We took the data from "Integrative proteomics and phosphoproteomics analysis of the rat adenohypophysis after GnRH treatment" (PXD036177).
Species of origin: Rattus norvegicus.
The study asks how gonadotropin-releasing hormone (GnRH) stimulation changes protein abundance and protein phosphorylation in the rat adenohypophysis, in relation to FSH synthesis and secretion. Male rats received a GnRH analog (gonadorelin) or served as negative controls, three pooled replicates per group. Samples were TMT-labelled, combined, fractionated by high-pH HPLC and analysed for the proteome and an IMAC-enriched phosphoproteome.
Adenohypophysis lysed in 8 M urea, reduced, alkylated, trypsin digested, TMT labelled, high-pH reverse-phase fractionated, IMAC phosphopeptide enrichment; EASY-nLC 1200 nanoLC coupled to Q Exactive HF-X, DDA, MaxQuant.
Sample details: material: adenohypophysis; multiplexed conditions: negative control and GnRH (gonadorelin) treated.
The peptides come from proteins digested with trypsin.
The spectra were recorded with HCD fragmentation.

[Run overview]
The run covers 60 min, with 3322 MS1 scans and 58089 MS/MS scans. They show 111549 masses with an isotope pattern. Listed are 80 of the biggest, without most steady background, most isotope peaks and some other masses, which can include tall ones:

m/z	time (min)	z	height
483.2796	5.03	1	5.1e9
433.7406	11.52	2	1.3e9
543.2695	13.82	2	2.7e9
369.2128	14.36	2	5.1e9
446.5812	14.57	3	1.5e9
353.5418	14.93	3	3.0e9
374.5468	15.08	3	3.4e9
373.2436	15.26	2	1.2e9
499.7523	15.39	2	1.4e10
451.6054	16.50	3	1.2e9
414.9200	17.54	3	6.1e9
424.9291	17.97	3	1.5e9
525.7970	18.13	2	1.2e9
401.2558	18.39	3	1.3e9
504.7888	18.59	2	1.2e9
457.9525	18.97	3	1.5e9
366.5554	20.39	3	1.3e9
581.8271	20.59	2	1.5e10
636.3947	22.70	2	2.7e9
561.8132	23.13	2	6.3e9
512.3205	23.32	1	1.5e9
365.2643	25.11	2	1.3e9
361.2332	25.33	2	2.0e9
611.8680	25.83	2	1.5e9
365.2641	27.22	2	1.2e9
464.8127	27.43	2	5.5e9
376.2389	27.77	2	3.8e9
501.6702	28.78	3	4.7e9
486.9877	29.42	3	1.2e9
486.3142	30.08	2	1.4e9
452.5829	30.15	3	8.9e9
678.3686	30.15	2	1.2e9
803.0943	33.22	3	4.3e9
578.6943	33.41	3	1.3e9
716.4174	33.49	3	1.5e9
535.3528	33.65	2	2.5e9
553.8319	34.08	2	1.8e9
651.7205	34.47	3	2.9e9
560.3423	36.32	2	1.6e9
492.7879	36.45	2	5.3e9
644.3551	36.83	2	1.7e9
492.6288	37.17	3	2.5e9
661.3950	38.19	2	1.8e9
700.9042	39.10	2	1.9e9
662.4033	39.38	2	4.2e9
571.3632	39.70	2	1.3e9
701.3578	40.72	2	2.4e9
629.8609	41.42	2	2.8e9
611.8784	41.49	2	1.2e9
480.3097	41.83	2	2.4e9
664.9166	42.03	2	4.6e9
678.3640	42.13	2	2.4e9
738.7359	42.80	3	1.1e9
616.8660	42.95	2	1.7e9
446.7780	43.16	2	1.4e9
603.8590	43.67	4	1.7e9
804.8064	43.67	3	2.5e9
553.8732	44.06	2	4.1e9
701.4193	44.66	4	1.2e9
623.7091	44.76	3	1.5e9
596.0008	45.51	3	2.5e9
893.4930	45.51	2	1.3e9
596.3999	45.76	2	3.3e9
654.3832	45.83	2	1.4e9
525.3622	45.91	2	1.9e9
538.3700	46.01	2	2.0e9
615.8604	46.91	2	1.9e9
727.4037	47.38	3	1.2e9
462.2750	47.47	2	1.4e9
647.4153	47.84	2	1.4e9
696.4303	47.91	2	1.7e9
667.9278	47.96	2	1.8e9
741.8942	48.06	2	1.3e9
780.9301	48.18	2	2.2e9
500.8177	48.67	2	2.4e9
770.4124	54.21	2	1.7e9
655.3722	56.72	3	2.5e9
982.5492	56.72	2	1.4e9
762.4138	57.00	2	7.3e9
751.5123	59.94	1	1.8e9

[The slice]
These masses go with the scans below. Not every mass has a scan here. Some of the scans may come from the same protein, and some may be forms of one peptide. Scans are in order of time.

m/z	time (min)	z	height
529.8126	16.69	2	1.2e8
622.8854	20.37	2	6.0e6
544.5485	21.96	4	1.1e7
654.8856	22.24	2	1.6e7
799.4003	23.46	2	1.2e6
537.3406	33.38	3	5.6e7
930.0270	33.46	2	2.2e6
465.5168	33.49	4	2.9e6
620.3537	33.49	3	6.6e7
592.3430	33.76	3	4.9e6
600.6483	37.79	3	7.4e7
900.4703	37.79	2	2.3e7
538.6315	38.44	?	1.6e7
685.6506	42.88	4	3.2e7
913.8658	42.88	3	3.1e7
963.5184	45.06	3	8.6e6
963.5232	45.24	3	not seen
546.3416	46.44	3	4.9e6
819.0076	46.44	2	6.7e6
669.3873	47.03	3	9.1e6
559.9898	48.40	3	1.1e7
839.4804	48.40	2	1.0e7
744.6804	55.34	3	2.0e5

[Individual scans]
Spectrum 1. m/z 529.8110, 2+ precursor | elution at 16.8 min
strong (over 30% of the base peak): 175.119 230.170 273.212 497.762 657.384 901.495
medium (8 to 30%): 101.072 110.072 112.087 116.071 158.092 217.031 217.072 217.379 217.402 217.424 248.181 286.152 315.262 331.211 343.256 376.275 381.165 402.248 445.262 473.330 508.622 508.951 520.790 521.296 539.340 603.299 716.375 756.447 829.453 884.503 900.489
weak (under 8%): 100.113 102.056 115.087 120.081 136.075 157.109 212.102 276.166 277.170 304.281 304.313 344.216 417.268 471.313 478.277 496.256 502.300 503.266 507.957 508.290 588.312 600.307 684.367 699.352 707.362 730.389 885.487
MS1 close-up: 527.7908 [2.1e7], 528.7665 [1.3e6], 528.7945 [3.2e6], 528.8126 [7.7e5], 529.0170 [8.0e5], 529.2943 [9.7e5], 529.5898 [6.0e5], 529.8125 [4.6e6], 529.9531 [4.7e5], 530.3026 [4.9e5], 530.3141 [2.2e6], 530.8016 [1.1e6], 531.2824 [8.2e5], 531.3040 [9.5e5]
Leading candidate: [+229.1629]-LQGEVQR
Certainty: leaning
Alternative assignments: none
Source protein: Vesicle-associated membrane protein-associated protein B (Vapb, Q9Z269), if the peptide is right
Peaks accounted for: 175.12 (y1), 402.25 (y3), 588.31 (y5), 716.38 (y6), 343.26 (b1), 471.31 (b2), 657.38 (b4), 756.45 (b5), 884.50 (b6), 157.11 (y1-H2O), 158.09 (y1-NH3), 286.15 (y2-NH3), 315.26 (a1), 521.30 (precursor-NH3 2+), 101.07 (immonium Q), 102.06 (immonium E), 112.09 (immonium R-NH3), 230.17 (cleaved tag)

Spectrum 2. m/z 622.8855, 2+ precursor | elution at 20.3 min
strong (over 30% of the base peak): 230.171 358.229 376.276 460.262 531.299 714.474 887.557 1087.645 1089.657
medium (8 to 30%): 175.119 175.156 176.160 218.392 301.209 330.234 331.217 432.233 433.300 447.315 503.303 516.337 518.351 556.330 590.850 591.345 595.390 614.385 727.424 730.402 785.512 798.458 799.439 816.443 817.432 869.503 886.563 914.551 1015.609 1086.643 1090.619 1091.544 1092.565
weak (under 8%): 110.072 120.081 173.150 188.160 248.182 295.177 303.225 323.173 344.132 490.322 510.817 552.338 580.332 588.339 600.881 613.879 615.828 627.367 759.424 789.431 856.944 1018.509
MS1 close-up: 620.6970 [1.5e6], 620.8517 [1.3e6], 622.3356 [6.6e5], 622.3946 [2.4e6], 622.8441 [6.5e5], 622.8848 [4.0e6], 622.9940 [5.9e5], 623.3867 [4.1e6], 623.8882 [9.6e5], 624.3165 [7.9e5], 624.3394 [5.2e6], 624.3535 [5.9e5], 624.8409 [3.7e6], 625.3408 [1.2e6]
Leading candidate: [+229.1629]-TEAPVAAK[+229.1629]
Certainty: confident
Alternative assignments: none
Source protein: Vesicle-associated membrane protein-associated protein B (Vapb, Q9Z269)
Peaks accounted for: 376.28 (y1), 447.32 (y2), 518.35 (y3), 714.47 (y5), 785.51 (y6), 914.55 (y7), 331.22 (b1), 460.26 (b2), 531.30 (b3), 727.42 (b5), 798.46 (b6), 869.50 (b7), 303.23 (a1), 503.30 (a3), 613.88 (precursor-H2O 2+), 230.17 (cleaved tag), 614.39 (precursor-H2O 2+ 13C)

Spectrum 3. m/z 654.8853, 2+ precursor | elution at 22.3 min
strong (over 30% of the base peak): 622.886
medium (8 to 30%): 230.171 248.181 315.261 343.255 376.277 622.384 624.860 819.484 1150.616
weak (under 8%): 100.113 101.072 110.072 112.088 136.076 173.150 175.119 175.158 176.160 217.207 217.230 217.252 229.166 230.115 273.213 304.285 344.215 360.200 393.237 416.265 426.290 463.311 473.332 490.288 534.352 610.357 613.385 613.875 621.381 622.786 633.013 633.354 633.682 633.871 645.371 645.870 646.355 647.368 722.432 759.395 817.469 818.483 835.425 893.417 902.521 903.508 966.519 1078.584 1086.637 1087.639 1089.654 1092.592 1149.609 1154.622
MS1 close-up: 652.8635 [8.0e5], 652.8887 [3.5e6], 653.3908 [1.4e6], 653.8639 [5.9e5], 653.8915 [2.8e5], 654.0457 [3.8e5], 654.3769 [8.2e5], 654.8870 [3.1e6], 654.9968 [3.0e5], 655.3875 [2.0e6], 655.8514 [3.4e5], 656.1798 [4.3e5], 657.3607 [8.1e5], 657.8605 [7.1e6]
Leading candidate: [+229.1629]-IM[+15.9949]PTSASK[+229.1629]
Certainty: confident
Alternative assignments: none
Source protein: Vesicle-associated membrane protein-associated protein B (Vapb, Q9Z269)
Peaks accounted for: 376.28 (y1), 463.31 (y2), 534.35 (y3), 621.38 (y4), 722.43 (y5), 819.48 (y6), 966.52 (y7), 343.26 (b1), 490.29 (b2), 902.52 (y7-CH4SO), 315.26 (a1), 622.89 (precursor-CH4SO 2+), 645.87 (precursor-H2O 2+), 230.17 (cleaved tag)

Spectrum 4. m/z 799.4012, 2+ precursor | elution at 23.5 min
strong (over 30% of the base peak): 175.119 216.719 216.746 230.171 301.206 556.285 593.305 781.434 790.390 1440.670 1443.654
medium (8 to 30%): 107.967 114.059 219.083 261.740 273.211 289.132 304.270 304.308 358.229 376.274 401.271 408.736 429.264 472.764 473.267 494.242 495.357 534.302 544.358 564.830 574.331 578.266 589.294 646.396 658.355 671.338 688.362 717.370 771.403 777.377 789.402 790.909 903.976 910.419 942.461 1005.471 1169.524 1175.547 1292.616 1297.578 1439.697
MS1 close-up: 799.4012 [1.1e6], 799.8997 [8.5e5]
Leading candidate: [+229.1629]-AGAC[+57.0215]VTSESTVMR
Certainty: confident
Alternative assignments: none
Source protein: Selenoprotein O (Selenoo, B2GVA1)
Peaks accounted for: 175.12 (y1), 593.31 (y5), 910.42 (y8), 1169.52 (y10), 1297.58 (y12), 301.21 (b1), 358.23 (b2), 429.26 (b3), 589.29 (b4), 688.36 (b5), 789.40 (b6), 1005.47 (b8), 1292.62 (b11), 289.13 (y2-NH3), 771.40 (b6-H2O), 1175.55 (b10-H2O), 273.21 (a1), 401.27 (a3), 790.39 (precursor-H2O 2+), 230.17 (cleaved tag)

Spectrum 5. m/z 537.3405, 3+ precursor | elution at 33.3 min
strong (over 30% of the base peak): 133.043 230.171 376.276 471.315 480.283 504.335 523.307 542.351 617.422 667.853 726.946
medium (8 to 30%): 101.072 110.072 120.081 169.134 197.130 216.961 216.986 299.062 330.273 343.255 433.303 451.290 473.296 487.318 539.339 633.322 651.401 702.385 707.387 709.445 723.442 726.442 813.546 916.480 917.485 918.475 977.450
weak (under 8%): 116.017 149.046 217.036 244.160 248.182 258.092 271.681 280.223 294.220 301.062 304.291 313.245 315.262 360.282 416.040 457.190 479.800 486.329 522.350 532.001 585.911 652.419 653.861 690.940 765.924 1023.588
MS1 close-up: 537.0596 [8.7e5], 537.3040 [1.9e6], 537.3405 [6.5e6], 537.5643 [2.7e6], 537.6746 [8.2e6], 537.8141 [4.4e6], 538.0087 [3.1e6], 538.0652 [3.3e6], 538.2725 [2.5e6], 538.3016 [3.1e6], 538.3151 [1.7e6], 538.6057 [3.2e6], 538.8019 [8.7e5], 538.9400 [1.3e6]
Leading candidate: [+229.1629]-K[+229.1629]WQGIYK[+229.1629]
Certainty: fairly confident
Alternative assignments: none
Source protein: Calpain small subunit 1 (Capns1, Q64537)
Peaks accounted for: 376.28 (y1), 539.34 (y2), 652.42 (y3), 709.45 (y4), 1023.59 (y6), 294.22 (b1 2+), 451.29 (b3 2+), 479.80 (b4 2+), 101.07 (immonium Q), 230.17 (cleaved tag)
Likely co-fragmented peptide: [+229.1629]-LQAC[+57.0215]C[+57.0215]DK[+229.1629]PVLQK[+229.1629] (4+, m/z 537.56): 471.32 (b2), 504.34 (y2), 542.35 (b3), 617.42 (y3), 702.39 (b4), 813.55 (y5)

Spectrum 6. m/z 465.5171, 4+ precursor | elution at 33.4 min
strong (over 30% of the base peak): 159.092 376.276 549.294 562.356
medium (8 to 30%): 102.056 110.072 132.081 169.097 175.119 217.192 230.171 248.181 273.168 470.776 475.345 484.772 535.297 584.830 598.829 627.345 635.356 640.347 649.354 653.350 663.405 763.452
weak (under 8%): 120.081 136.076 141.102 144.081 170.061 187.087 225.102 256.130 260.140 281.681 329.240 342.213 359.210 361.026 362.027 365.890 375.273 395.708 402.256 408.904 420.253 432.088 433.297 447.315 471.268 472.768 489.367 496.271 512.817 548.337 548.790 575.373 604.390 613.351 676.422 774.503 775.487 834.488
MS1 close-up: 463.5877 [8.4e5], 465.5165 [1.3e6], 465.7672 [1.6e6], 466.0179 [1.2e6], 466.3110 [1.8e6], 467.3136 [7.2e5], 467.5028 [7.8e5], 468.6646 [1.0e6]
Leading candidate: [+229.1629]-ELRPNEEVTWK[+229.1629]
Certainty: confident
Alternative assignments: none
Source protein: NADH dehydrogenase [ubiquinone] 1 beta subcomplex subunit 1 (Ndufb1, P0DN35)
Peaks accounted for: 376.28 (y1), 562.36 (y2), 281.68 (y2 2+), 663.41 (y3), 359.21 (b1), 420.25 (b5 2+), 484.77 (b6 2+), 549.29 (b7 2+), 598.83 (b8 2+), 649.35 (b9 2+), 273.17 (y2-NH3 2+), 640.35 (b9-H2O 2+), 102.06 (immonium E), 159.09 (immonium W), 230.17 (cleaved tag)

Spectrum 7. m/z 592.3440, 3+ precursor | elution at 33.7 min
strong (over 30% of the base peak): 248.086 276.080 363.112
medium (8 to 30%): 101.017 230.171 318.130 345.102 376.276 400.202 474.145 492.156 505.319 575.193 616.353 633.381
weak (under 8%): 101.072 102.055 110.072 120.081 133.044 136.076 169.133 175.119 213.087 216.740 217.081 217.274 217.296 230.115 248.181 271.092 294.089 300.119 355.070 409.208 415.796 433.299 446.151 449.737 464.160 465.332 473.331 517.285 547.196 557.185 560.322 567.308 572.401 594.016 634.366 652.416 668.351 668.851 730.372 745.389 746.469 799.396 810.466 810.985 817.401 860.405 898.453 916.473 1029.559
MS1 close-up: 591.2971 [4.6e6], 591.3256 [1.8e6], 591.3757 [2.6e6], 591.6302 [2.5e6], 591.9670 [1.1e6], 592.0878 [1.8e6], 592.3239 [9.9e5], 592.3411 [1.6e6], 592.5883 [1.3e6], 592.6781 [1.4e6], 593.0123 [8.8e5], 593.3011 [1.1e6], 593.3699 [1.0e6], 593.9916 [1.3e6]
Leading candidate: [+229.1629]-HAEYSVILQEK[+229.1629]
Certainty: confident
Alternative assignments: none
Source protein: PHD finger protein 10 (Phf10, Q4V7A6)
Peaks accounted for: 376.28 (y1), 505.32 (y2), 633.38 (y3), 746.47 (y4), 567.31 (b3), 730.37 (b4), 817.40 (b5), 409.21 (b5 2+), 916.47 (b6), 1029.56 (b7), 616.35 (y3-NH3), 799.40 (b5-H2O), 400.20 (b5-H2O 2+), 898.45 (b6-H2O), 449.74 (b6-H2O 2+), 101.07 (immonium Q), 102.06 (immonium E), 110.07 (immonium H), 136.08 (immonium Y), 230.17 (cleaved tag)

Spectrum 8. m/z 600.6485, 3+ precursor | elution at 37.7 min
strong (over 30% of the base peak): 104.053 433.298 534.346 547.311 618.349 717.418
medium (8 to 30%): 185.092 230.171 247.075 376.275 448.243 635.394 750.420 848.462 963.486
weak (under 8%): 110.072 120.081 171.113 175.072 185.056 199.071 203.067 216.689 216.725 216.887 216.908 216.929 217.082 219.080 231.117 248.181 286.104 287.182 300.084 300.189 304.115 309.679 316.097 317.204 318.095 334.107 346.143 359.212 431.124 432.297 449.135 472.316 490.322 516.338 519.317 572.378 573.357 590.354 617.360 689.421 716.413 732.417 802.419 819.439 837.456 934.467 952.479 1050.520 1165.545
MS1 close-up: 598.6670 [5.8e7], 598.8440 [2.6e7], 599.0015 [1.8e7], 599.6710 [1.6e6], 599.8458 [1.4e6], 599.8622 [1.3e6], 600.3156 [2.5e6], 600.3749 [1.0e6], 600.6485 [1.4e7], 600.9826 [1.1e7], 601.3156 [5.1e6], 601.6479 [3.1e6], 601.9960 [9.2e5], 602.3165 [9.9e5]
Leading candidate: [+229.1629]-SMVAVMDSDTTGK[+229.1629]
Certainty: confident
Alternative assignments: none
Source protein: Calpain small subunit 1 (Capns1, Q64537)
Peaks accounted for: 376.28 (y1), 433.30 (y2), 534.35 (y3), 635.39 (y4), 750.42 (y5), 837.46 (y6), 952.48 (y7), 317.20 (b1), 448.24 (b2), 547.31 (b3), 618.35 (b4), 717.42 (b5), 848.46 (b6), 963.49 (b7), 1050.52 (b8), 1165.55 (b9), 516.34 (y3-H2O), 732.42 (y5-H2O), 819.44 (y6-H2O), 934.47 (y7-H2O), 519.32 (a3), 590.35 (a4), 689.42 (a5), 171.11 (int VA), 175.07 (int DS-CO), 185.06 (int DS-H2O), 199.07 (int DT-H2O), 203.07 (int DS), 217.08 (int DT), 219.08 (int MD-CO), 231.12 (int MV), 247.08 (int MD), 286.10 (int SDT-H2O), 300.08 (int DSD-H2O), 304.12 (int SDT), 316.10 (int MDS-H2O), 318.10 (int DSD), 334.11 (int MDS), 346.14 (int VMD), 449.14 (int MDSD), 104.05 (immonium M), 230.17 (cleaved tag)

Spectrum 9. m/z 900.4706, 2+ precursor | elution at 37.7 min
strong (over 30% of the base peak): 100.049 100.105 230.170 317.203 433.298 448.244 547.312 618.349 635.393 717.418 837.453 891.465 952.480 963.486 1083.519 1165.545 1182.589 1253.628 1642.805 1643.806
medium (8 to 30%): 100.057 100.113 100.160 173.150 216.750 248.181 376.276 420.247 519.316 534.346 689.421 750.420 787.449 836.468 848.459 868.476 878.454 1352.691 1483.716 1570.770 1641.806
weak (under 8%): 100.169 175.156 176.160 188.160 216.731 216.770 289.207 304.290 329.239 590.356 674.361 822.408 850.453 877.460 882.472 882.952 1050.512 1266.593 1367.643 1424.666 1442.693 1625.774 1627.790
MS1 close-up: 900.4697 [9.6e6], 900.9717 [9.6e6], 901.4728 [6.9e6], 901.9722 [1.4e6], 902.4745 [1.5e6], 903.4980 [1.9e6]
The same neutral mass as scan 8, at another charge and at about the same time. The peaks in common include that scan's b9, y1, y2, y3, y4, y5, y6 and y7.
Leading candidate: [+229.1629]-SMVAVMDSDTTGK[+229.1629]
Certainty: confident
Alternative assignments: none
Source protein: Calpain small subunit 1 (Capns1, Q64537)
Peaks accounted for: 376.28 (y1), 433.30 (y2), 534.35 (y3), 635.39 (y4), 750.42 (y5), 837.45 (y6), 952.48 (y7), 1083.52 (y8), 1182.59 (y9), 1253.63 (y10), 1352.69 (y11), 317.20 (b1), 448.24 (b2), 547.31 (b3), 618.35 (b4), 717.42 (b5), 848.46 (b6), 963.49 (b7), 1050.51 (b8), 1165.55 (b9), 1266.59 (b10), 1367.64 (b11), 1424.67 (b12), 289.21 (a1), 420.25 (a2), 519.32 (a3), 590.36 (a4), 689.42 (a5), 891.47 (precursor-H2O 2+), 230.17 (cleaved tag)

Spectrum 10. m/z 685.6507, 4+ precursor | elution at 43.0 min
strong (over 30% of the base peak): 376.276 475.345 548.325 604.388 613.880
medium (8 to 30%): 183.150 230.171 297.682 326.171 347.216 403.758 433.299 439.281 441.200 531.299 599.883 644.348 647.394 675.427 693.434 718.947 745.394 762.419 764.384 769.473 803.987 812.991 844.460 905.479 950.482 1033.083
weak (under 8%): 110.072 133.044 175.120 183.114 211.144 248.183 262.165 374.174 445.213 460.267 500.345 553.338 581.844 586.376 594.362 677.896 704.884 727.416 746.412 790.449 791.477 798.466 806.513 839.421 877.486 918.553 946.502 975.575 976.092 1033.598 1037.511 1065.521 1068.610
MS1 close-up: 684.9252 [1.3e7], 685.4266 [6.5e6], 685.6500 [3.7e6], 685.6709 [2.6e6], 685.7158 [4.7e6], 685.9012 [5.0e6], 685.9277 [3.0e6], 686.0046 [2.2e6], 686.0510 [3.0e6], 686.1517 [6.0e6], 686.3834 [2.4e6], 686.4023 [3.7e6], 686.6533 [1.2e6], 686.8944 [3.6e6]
Compared with scan 2, the neutral mass is about 1494.82 Da heavier. Recurring here: that scan's b2, b3, b5, b6 and y1.
Leading candidate: [+229.1629]-TEAPVAAK[+229.1629]PLTSPLDDAEVK[+229.1629]
Certainty: confident
Alternative assignments: none
Source protein: Vesicle-associated membrane protein-associated protein B (Vapb, Q9Z269)
Peaks accounted for: 376.28 (y1), 475.35 (y2), 604.39 (y3), 675.43 (y4), 790.45 (y5), 905.48 (y6), 460.27 (b2), 531.30 (b3), 727.42 (b5), 798.47 (b6), 613.88 (b8 2+), 718.95 (b10 2+), 769.47 (b11 2+), 812.99 (b12 2+), 975.58 (b15 2+), 1033.08 (b16 2+), 1068.61 (b17 2+), 586.38 (y3-H2O), 803.99 (b12-H2O 2+), 183.15 (int PL-CO), 211.14 (int PL), 326.17 (int PLD), 441.20 (int PLDD), 230.17 (cleaved tag)

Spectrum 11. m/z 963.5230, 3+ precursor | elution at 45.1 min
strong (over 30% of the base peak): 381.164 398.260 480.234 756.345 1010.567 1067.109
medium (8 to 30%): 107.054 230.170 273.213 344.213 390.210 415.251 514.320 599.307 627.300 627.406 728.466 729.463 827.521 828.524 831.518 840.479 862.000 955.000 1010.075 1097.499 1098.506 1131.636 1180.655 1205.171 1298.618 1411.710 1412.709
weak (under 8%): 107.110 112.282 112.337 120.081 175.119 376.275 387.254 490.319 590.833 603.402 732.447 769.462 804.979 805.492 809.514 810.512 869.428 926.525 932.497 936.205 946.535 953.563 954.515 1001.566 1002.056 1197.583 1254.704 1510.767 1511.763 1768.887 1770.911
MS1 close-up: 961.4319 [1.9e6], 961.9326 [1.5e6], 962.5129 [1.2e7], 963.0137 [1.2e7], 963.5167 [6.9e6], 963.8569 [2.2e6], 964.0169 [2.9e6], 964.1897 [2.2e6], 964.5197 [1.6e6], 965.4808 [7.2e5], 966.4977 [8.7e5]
Leading candidate: [+229.1629]-C[+47.9847]VFELPAENAK[+229.1629]PHDVEINK[+229.1629]
Certainty: fairly confident
Alternative assignments: none
Source protein: Vesicle-associated membrane protein-associated protein B (Vapb, Q9Z269)
Peaks accounted for: 376.28 (y1), 490.32 (y2), 603.40 (y3), 732.45 (y4), 831.52 (y5), 946.54 (y6), 1180.66 (y8), 590.83 (y8 2+), 769.46 (y9 2+), 804.98 (y10 2+), 862.00 (y11 2+), 926.53 (y12 2+), 1010.57 (y14 2+), 1067.11 (y15 2+), 1131.64 (y16 2+), 1205.17 (y17 2+), 1254.70 (y18 2+), 381.16 (b1), 480.23 (b2), 627.30 (b3), 756.35 (b4), 869.43 (b5), 1001.57 (y14-H2O 2+), 1002.06 (y14-NH3 2+), 599.31 (a3), 840.48 (int PAENAK[+229.1629]), 120.08 (immonium F), 230.17 (cleaved tag)

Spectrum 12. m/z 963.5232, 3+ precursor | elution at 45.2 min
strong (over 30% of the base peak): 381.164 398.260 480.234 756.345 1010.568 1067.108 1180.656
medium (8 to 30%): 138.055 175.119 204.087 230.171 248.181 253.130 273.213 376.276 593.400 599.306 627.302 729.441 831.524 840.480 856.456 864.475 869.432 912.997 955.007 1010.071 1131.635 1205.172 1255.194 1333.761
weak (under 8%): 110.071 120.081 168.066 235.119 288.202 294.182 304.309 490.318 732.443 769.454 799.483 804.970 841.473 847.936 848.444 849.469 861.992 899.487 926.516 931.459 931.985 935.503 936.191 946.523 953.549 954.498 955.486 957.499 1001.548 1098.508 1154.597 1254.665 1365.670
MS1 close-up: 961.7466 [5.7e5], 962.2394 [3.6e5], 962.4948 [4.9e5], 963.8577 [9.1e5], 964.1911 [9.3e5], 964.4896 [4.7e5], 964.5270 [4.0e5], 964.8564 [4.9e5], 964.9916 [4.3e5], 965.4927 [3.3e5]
Same precursor as scan 11 and at about the same time. Shared peaks include that scan's y9 2+, y10 2+, y11 2+, y12 2+, y14 2+, y15 2+, y16 2+ and y17 2+.
Leading candidate: [+229.1629]-C[+47.9847]VFELPAENAK[+229.1629]PHDVEINK[+229.1629]
Certainty: fairly confident
Alternative assignments: none
Source protein: Vesicle-associated membrane protein-associated protein B (Vapb, Q9Z269)
Peaks accounted for: 376.28 (y1), 490.32 (y2), 732.44 (y4), 831.52 (y5), 946.52 (y6), 1180.66 (y8), 769.45 (y9 2+), 804.97 (y10 2+), 861.99 (y11 2+), 926.52 (y12 2+), 1010.57 (y14 2+), 1067.11 (y15 2+), 1131.64 (y16 2+), 1205.17 (y17 2+), 381.16 (b1), 480.23 (b2), 627.30 (b3), 756.35 (b4), 869.43 (b5), 1001.55 (y14-H2O 2+), 599.31 (a3), 957.50 (precursor-H2O 3+), 235.12 (int PH), 840.48 (int PAENAK[+229.1629]), 110.07 (immonium H), 120.08 (immonium F), 230.17 (cleaved tag)

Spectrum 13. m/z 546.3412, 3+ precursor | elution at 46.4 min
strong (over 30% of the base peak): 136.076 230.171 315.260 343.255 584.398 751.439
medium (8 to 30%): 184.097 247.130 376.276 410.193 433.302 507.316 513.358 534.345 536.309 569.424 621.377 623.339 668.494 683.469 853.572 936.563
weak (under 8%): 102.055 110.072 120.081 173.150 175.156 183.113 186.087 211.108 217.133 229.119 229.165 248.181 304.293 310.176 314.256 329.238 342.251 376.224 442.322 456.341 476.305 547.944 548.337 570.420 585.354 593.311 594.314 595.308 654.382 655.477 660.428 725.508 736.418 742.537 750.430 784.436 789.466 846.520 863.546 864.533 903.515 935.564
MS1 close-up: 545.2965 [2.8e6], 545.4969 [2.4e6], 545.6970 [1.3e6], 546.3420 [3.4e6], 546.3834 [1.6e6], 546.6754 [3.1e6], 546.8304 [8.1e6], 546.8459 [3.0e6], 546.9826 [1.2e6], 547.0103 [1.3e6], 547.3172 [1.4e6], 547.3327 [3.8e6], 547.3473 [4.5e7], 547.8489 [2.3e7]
Leading candidate: [+229.1629]-ILLVGQYSTGK[+229.1629]
Certainty: confident
Alternative assignments: none
Source protein: EH-domain containing 4 (Ehd4, Q8R3Z7)
Peaks accounted for: 376.28 (y1), 433.30 (y2), 534.35 (y3), 621.38 (y4), 784.44 (y5), 343.26 (b1), 456.34 (b2), 569.42 (b3), 668.49 (b4), 725.51 (b5), 853.57 (b6), 315.26 (a1), 136.08 (immonium Y), 230.17 (cleaved tag)

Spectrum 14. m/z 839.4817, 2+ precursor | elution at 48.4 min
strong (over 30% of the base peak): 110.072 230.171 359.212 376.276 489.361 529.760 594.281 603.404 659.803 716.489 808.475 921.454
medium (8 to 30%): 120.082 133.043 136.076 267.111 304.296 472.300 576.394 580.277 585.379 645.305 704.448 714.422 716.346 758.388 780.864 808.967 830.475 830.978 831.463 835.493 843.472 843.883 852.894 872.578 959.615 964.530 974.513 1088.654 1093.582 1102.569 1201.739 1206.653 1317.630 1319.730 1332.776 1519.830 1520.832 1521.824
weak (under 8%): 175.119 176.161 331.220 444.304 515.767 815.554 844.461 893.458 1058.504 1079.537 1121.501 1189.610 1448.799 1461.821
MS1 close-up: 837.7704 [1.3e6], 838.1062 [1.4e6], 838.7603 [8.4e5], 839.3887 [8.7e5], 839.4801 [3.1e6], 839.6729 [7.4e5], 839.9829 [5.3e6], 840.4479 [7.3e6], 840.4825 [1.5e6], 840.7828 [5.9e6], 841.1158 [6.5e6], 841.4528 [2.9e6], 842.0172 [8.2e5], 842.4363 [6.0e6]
Leading candidate: [+229.1629]-ELLEEMQSLK[+229.1629]
Certainty: confident
Alternative assignments: none
Source protein: Serine/threonine-protein kinase MRCK beta (Cdc42bpb, Q7TT49)
Peaks accounted for: 376.28 (y1), 489.36 (y2), 576.39 (y3), 704.45 (y4), 835.49 (y5), 964.53 (y6), 1093.58 (y7), 1206.65 (y8), 1319.73 (y9), 359.21 (b1), 472.30 (b2), 585.38 (b3), 714.42 (b4), 843.47 (b5), 974.51 (b6), 1102.57 (b7), 1189.61 (b8), 331.22 (a1), 444.30 (a2), 830.48 (precursor-H2O 2+), 830.98 (precursor-NH3 2+), 230.17 (cleaved tag)

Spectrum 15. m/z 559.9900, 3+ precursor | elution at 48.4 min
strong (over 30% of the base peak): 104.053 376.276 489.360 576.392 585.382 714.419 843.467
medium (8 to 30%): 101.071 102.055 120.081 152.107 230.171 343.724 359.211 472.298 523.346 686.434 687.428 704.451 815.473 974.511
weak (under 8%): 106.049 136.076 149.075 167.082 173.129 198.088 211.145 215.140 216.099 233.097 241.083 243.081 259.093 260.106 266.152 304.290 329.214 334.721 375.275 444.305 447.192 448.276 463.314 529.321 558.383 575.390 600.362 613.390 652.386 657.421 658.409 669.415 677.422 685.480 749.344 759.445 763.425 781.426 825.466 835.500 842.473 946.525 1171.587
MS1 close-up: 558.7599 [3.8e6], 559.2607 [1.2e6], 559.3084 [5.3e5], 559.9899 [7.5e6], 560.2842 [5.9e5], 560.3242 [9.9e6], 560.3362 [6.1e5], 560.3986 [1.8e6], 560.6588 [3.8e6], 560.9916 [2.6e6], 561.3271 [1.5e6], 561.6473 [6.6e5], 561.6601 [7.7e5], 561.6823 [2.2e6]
The same neutral mass as scan 14, at another charge and at about the same time. Shared peaks include that scan's b4, b5, b6, y1, y2, y3, y4 and y5.
Leading candidate: [+229.1629]-ELLEEMQSLK[+229.1629]
Certainty: confident
Alternative assignments: none
Source protein: Serine/threonine-protein kinase MRCK beta (Cdc42bpb, Q7TT49)
Peaks accounted for: 376.28 (y1), 489.36 (y2), 576.39 (y3), 704.45 (y4), 835.50 (y5), 359.21 (b1), 472.30 (b2), 585.38 (b3), 714.42 (b4), 843.47 (b5), 974.51 (b6), 558.38 (y3-H2O), 686.43 (y4-H2O), 687.43 (y4-NH3), 343.72 (y4-H2O 2+), 946.53 (y6-H2O), 1171.59 (b8-H2O), 444.31 (a2), 815.47 (a5), 198.09 (int QS-H2O), 216.10 (int QS), 241.08 (int EE-H2O), 259.09 (int EE), 260.11 (int MQ), 101.07 (immonium Q), 102.06 (immonium E), 104.05 (immonium M), 230.17 (cleaved tag)

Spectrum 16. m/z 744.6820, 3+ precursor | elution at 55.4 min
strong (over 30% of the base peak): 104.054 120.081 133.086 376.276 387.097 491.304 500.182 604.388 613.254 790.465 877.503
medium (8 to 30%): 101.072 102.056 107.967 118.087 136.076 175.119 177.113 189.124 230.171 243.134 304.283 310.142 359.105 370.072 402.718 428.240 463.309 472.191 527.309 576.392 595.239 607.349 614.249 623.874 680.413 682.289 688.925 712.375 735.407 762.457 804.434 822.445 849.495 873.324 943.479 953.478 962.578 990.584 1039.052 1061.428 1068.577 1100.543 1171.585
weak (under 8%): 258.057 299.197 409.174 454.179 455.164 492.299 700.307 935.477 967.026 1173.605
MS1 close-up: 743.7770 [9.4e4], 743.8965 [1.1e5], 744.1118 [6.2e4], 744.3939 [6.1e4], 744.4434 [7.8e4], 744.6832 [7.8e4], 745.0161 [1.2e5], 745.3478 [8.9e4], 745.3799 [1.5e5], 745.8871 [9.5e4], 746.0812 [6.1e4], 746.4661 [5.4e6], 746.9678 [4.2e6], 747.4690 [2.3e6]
Leading candidate: [+229.1629]-FMVQSMFAPPDTSDMEAV
Certainty: fairly confident
Alternative assignments: none
Source protein: Vesicle-associated membrane protein-associated protein B (Vapb, Q9Z269)
Peaks accounted for: 118.09 (y1), 189.12 (y2), 607.35 (b3), 735.41 (b4), 822.45 (b5), 953.48 (b6), 1100.54 (b7), 1171.59 (b8), 804.43 (b5-H2O), 935.48 (b6-H2O), 310.14 (int PPD), 101.07 (immonium Q), 102.06 (immonium E), 104.05 (immonium M), 120.08 (immonium F), 230.17 (cleaved tag)

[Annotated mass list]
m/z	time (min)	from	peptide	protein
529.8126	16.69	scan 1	[+229.1629]-LQGEVQR (uncertain)	Vapb, if the peptide is right
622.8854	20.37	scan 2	[+229.1629]-TEAPVAAK[+229.1629]	Vapb
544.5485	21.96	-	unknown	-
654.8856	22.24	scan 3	[+229.1629]-IM[+15.9949]PTSASK[+229.1629]	Vapb
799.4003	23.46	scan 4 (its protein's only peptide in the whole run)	[+229.1629]-AGAC[+57.0215]VTSESTVMR	Selenoo (rests on one peptide)
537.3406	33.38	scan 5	[+229.1629]-K[+229.1629]WQGIYK[+229.1629]	Capns1
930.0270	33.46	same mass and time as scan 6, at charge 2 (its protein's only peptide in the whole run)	[+229.1629]-ELRPNEEVTWK[+229.1629]	Ndufb1 (rests on one peptide)
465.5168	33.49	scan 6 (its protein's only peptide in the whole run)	[+229.1629]-ELRPNEEVTWK[+229.1629]	Ndufb1 (rests on one peptide)
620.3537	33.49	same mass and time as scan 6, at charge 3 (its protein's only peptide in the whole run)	[+229.1629]-ELRPNEEVTWK[+229.1629]	Ndufb1 (rests on one peptide)
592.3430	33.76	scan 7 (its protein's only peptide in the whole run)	[+229.1629]-HAEYSVILQEK[+229.1629]	Phf10 (rests on one peptide)
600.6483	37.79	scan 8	[+229.1629]-SMVAVMDSDTTGK[+229.1629]	Capns1
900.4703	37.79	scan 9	[+229.1629]-SMVAVMDSDTTGK[+229.1629]	Capns1
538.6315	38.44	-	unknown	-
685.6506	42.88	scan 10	[+229.1629]-TEAPVAAK[+229.1629]PLTSPLDDAEVK[+229.1629]	Vapb
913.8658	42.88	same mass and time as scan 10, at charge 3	[+229.1629]-TEAPVAAK[+229.1629]PLTSPLDDAEVK[+229.1629]	Vapb
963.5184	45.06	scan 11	[+229.1629]-C[+47.9847]VFELPAENAK[+229.1629]PHDVEINK[+229.1629]	Vapb
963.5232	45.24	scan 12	[+229.1629]-C[+47.9847]VFELPAENAK[+229.1629]PHDVEINK[+229.1629]	Vapb
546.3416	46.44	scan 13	[+229.1629]-ILLVGQYSTGK[+229.1629]	Ehd4
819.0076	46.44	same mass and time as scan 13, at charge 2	[+229.1629]-ILLVGQYSTGK[+229.1629]	Ehd4
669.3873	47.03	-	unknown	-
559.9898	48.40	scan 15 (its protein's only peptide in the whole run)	[+229.1629]-ELLEEMQSLK[+229.1629]	Cdc42bpb (rests on one peptide)
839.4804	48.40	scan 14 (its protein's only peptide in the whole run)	[+229.1629]-ELLEEMQSLK[+229.1629]	Cdc42bpb (rests on one peptide)
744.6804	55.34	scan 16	[+229.1629]-FMVQSMFAPPDTSDMEAV	Vapb

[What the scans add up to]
- Scans 2, 3, 10, 11, 12 and 16: 5 peptides of Vesicle-associated membrane protein-associated protein B (Vapb, Q9Z269). These scans cover residues 88-105 and 121-167 of its 243 residues. Scan 1 may belong here too.
- Scans 5, 8 and 9: 2 peptides of Calpain small subunit 1 (Capns1, Q64537). These scans cover residues 148-160 and 175-181 of its 270 residues.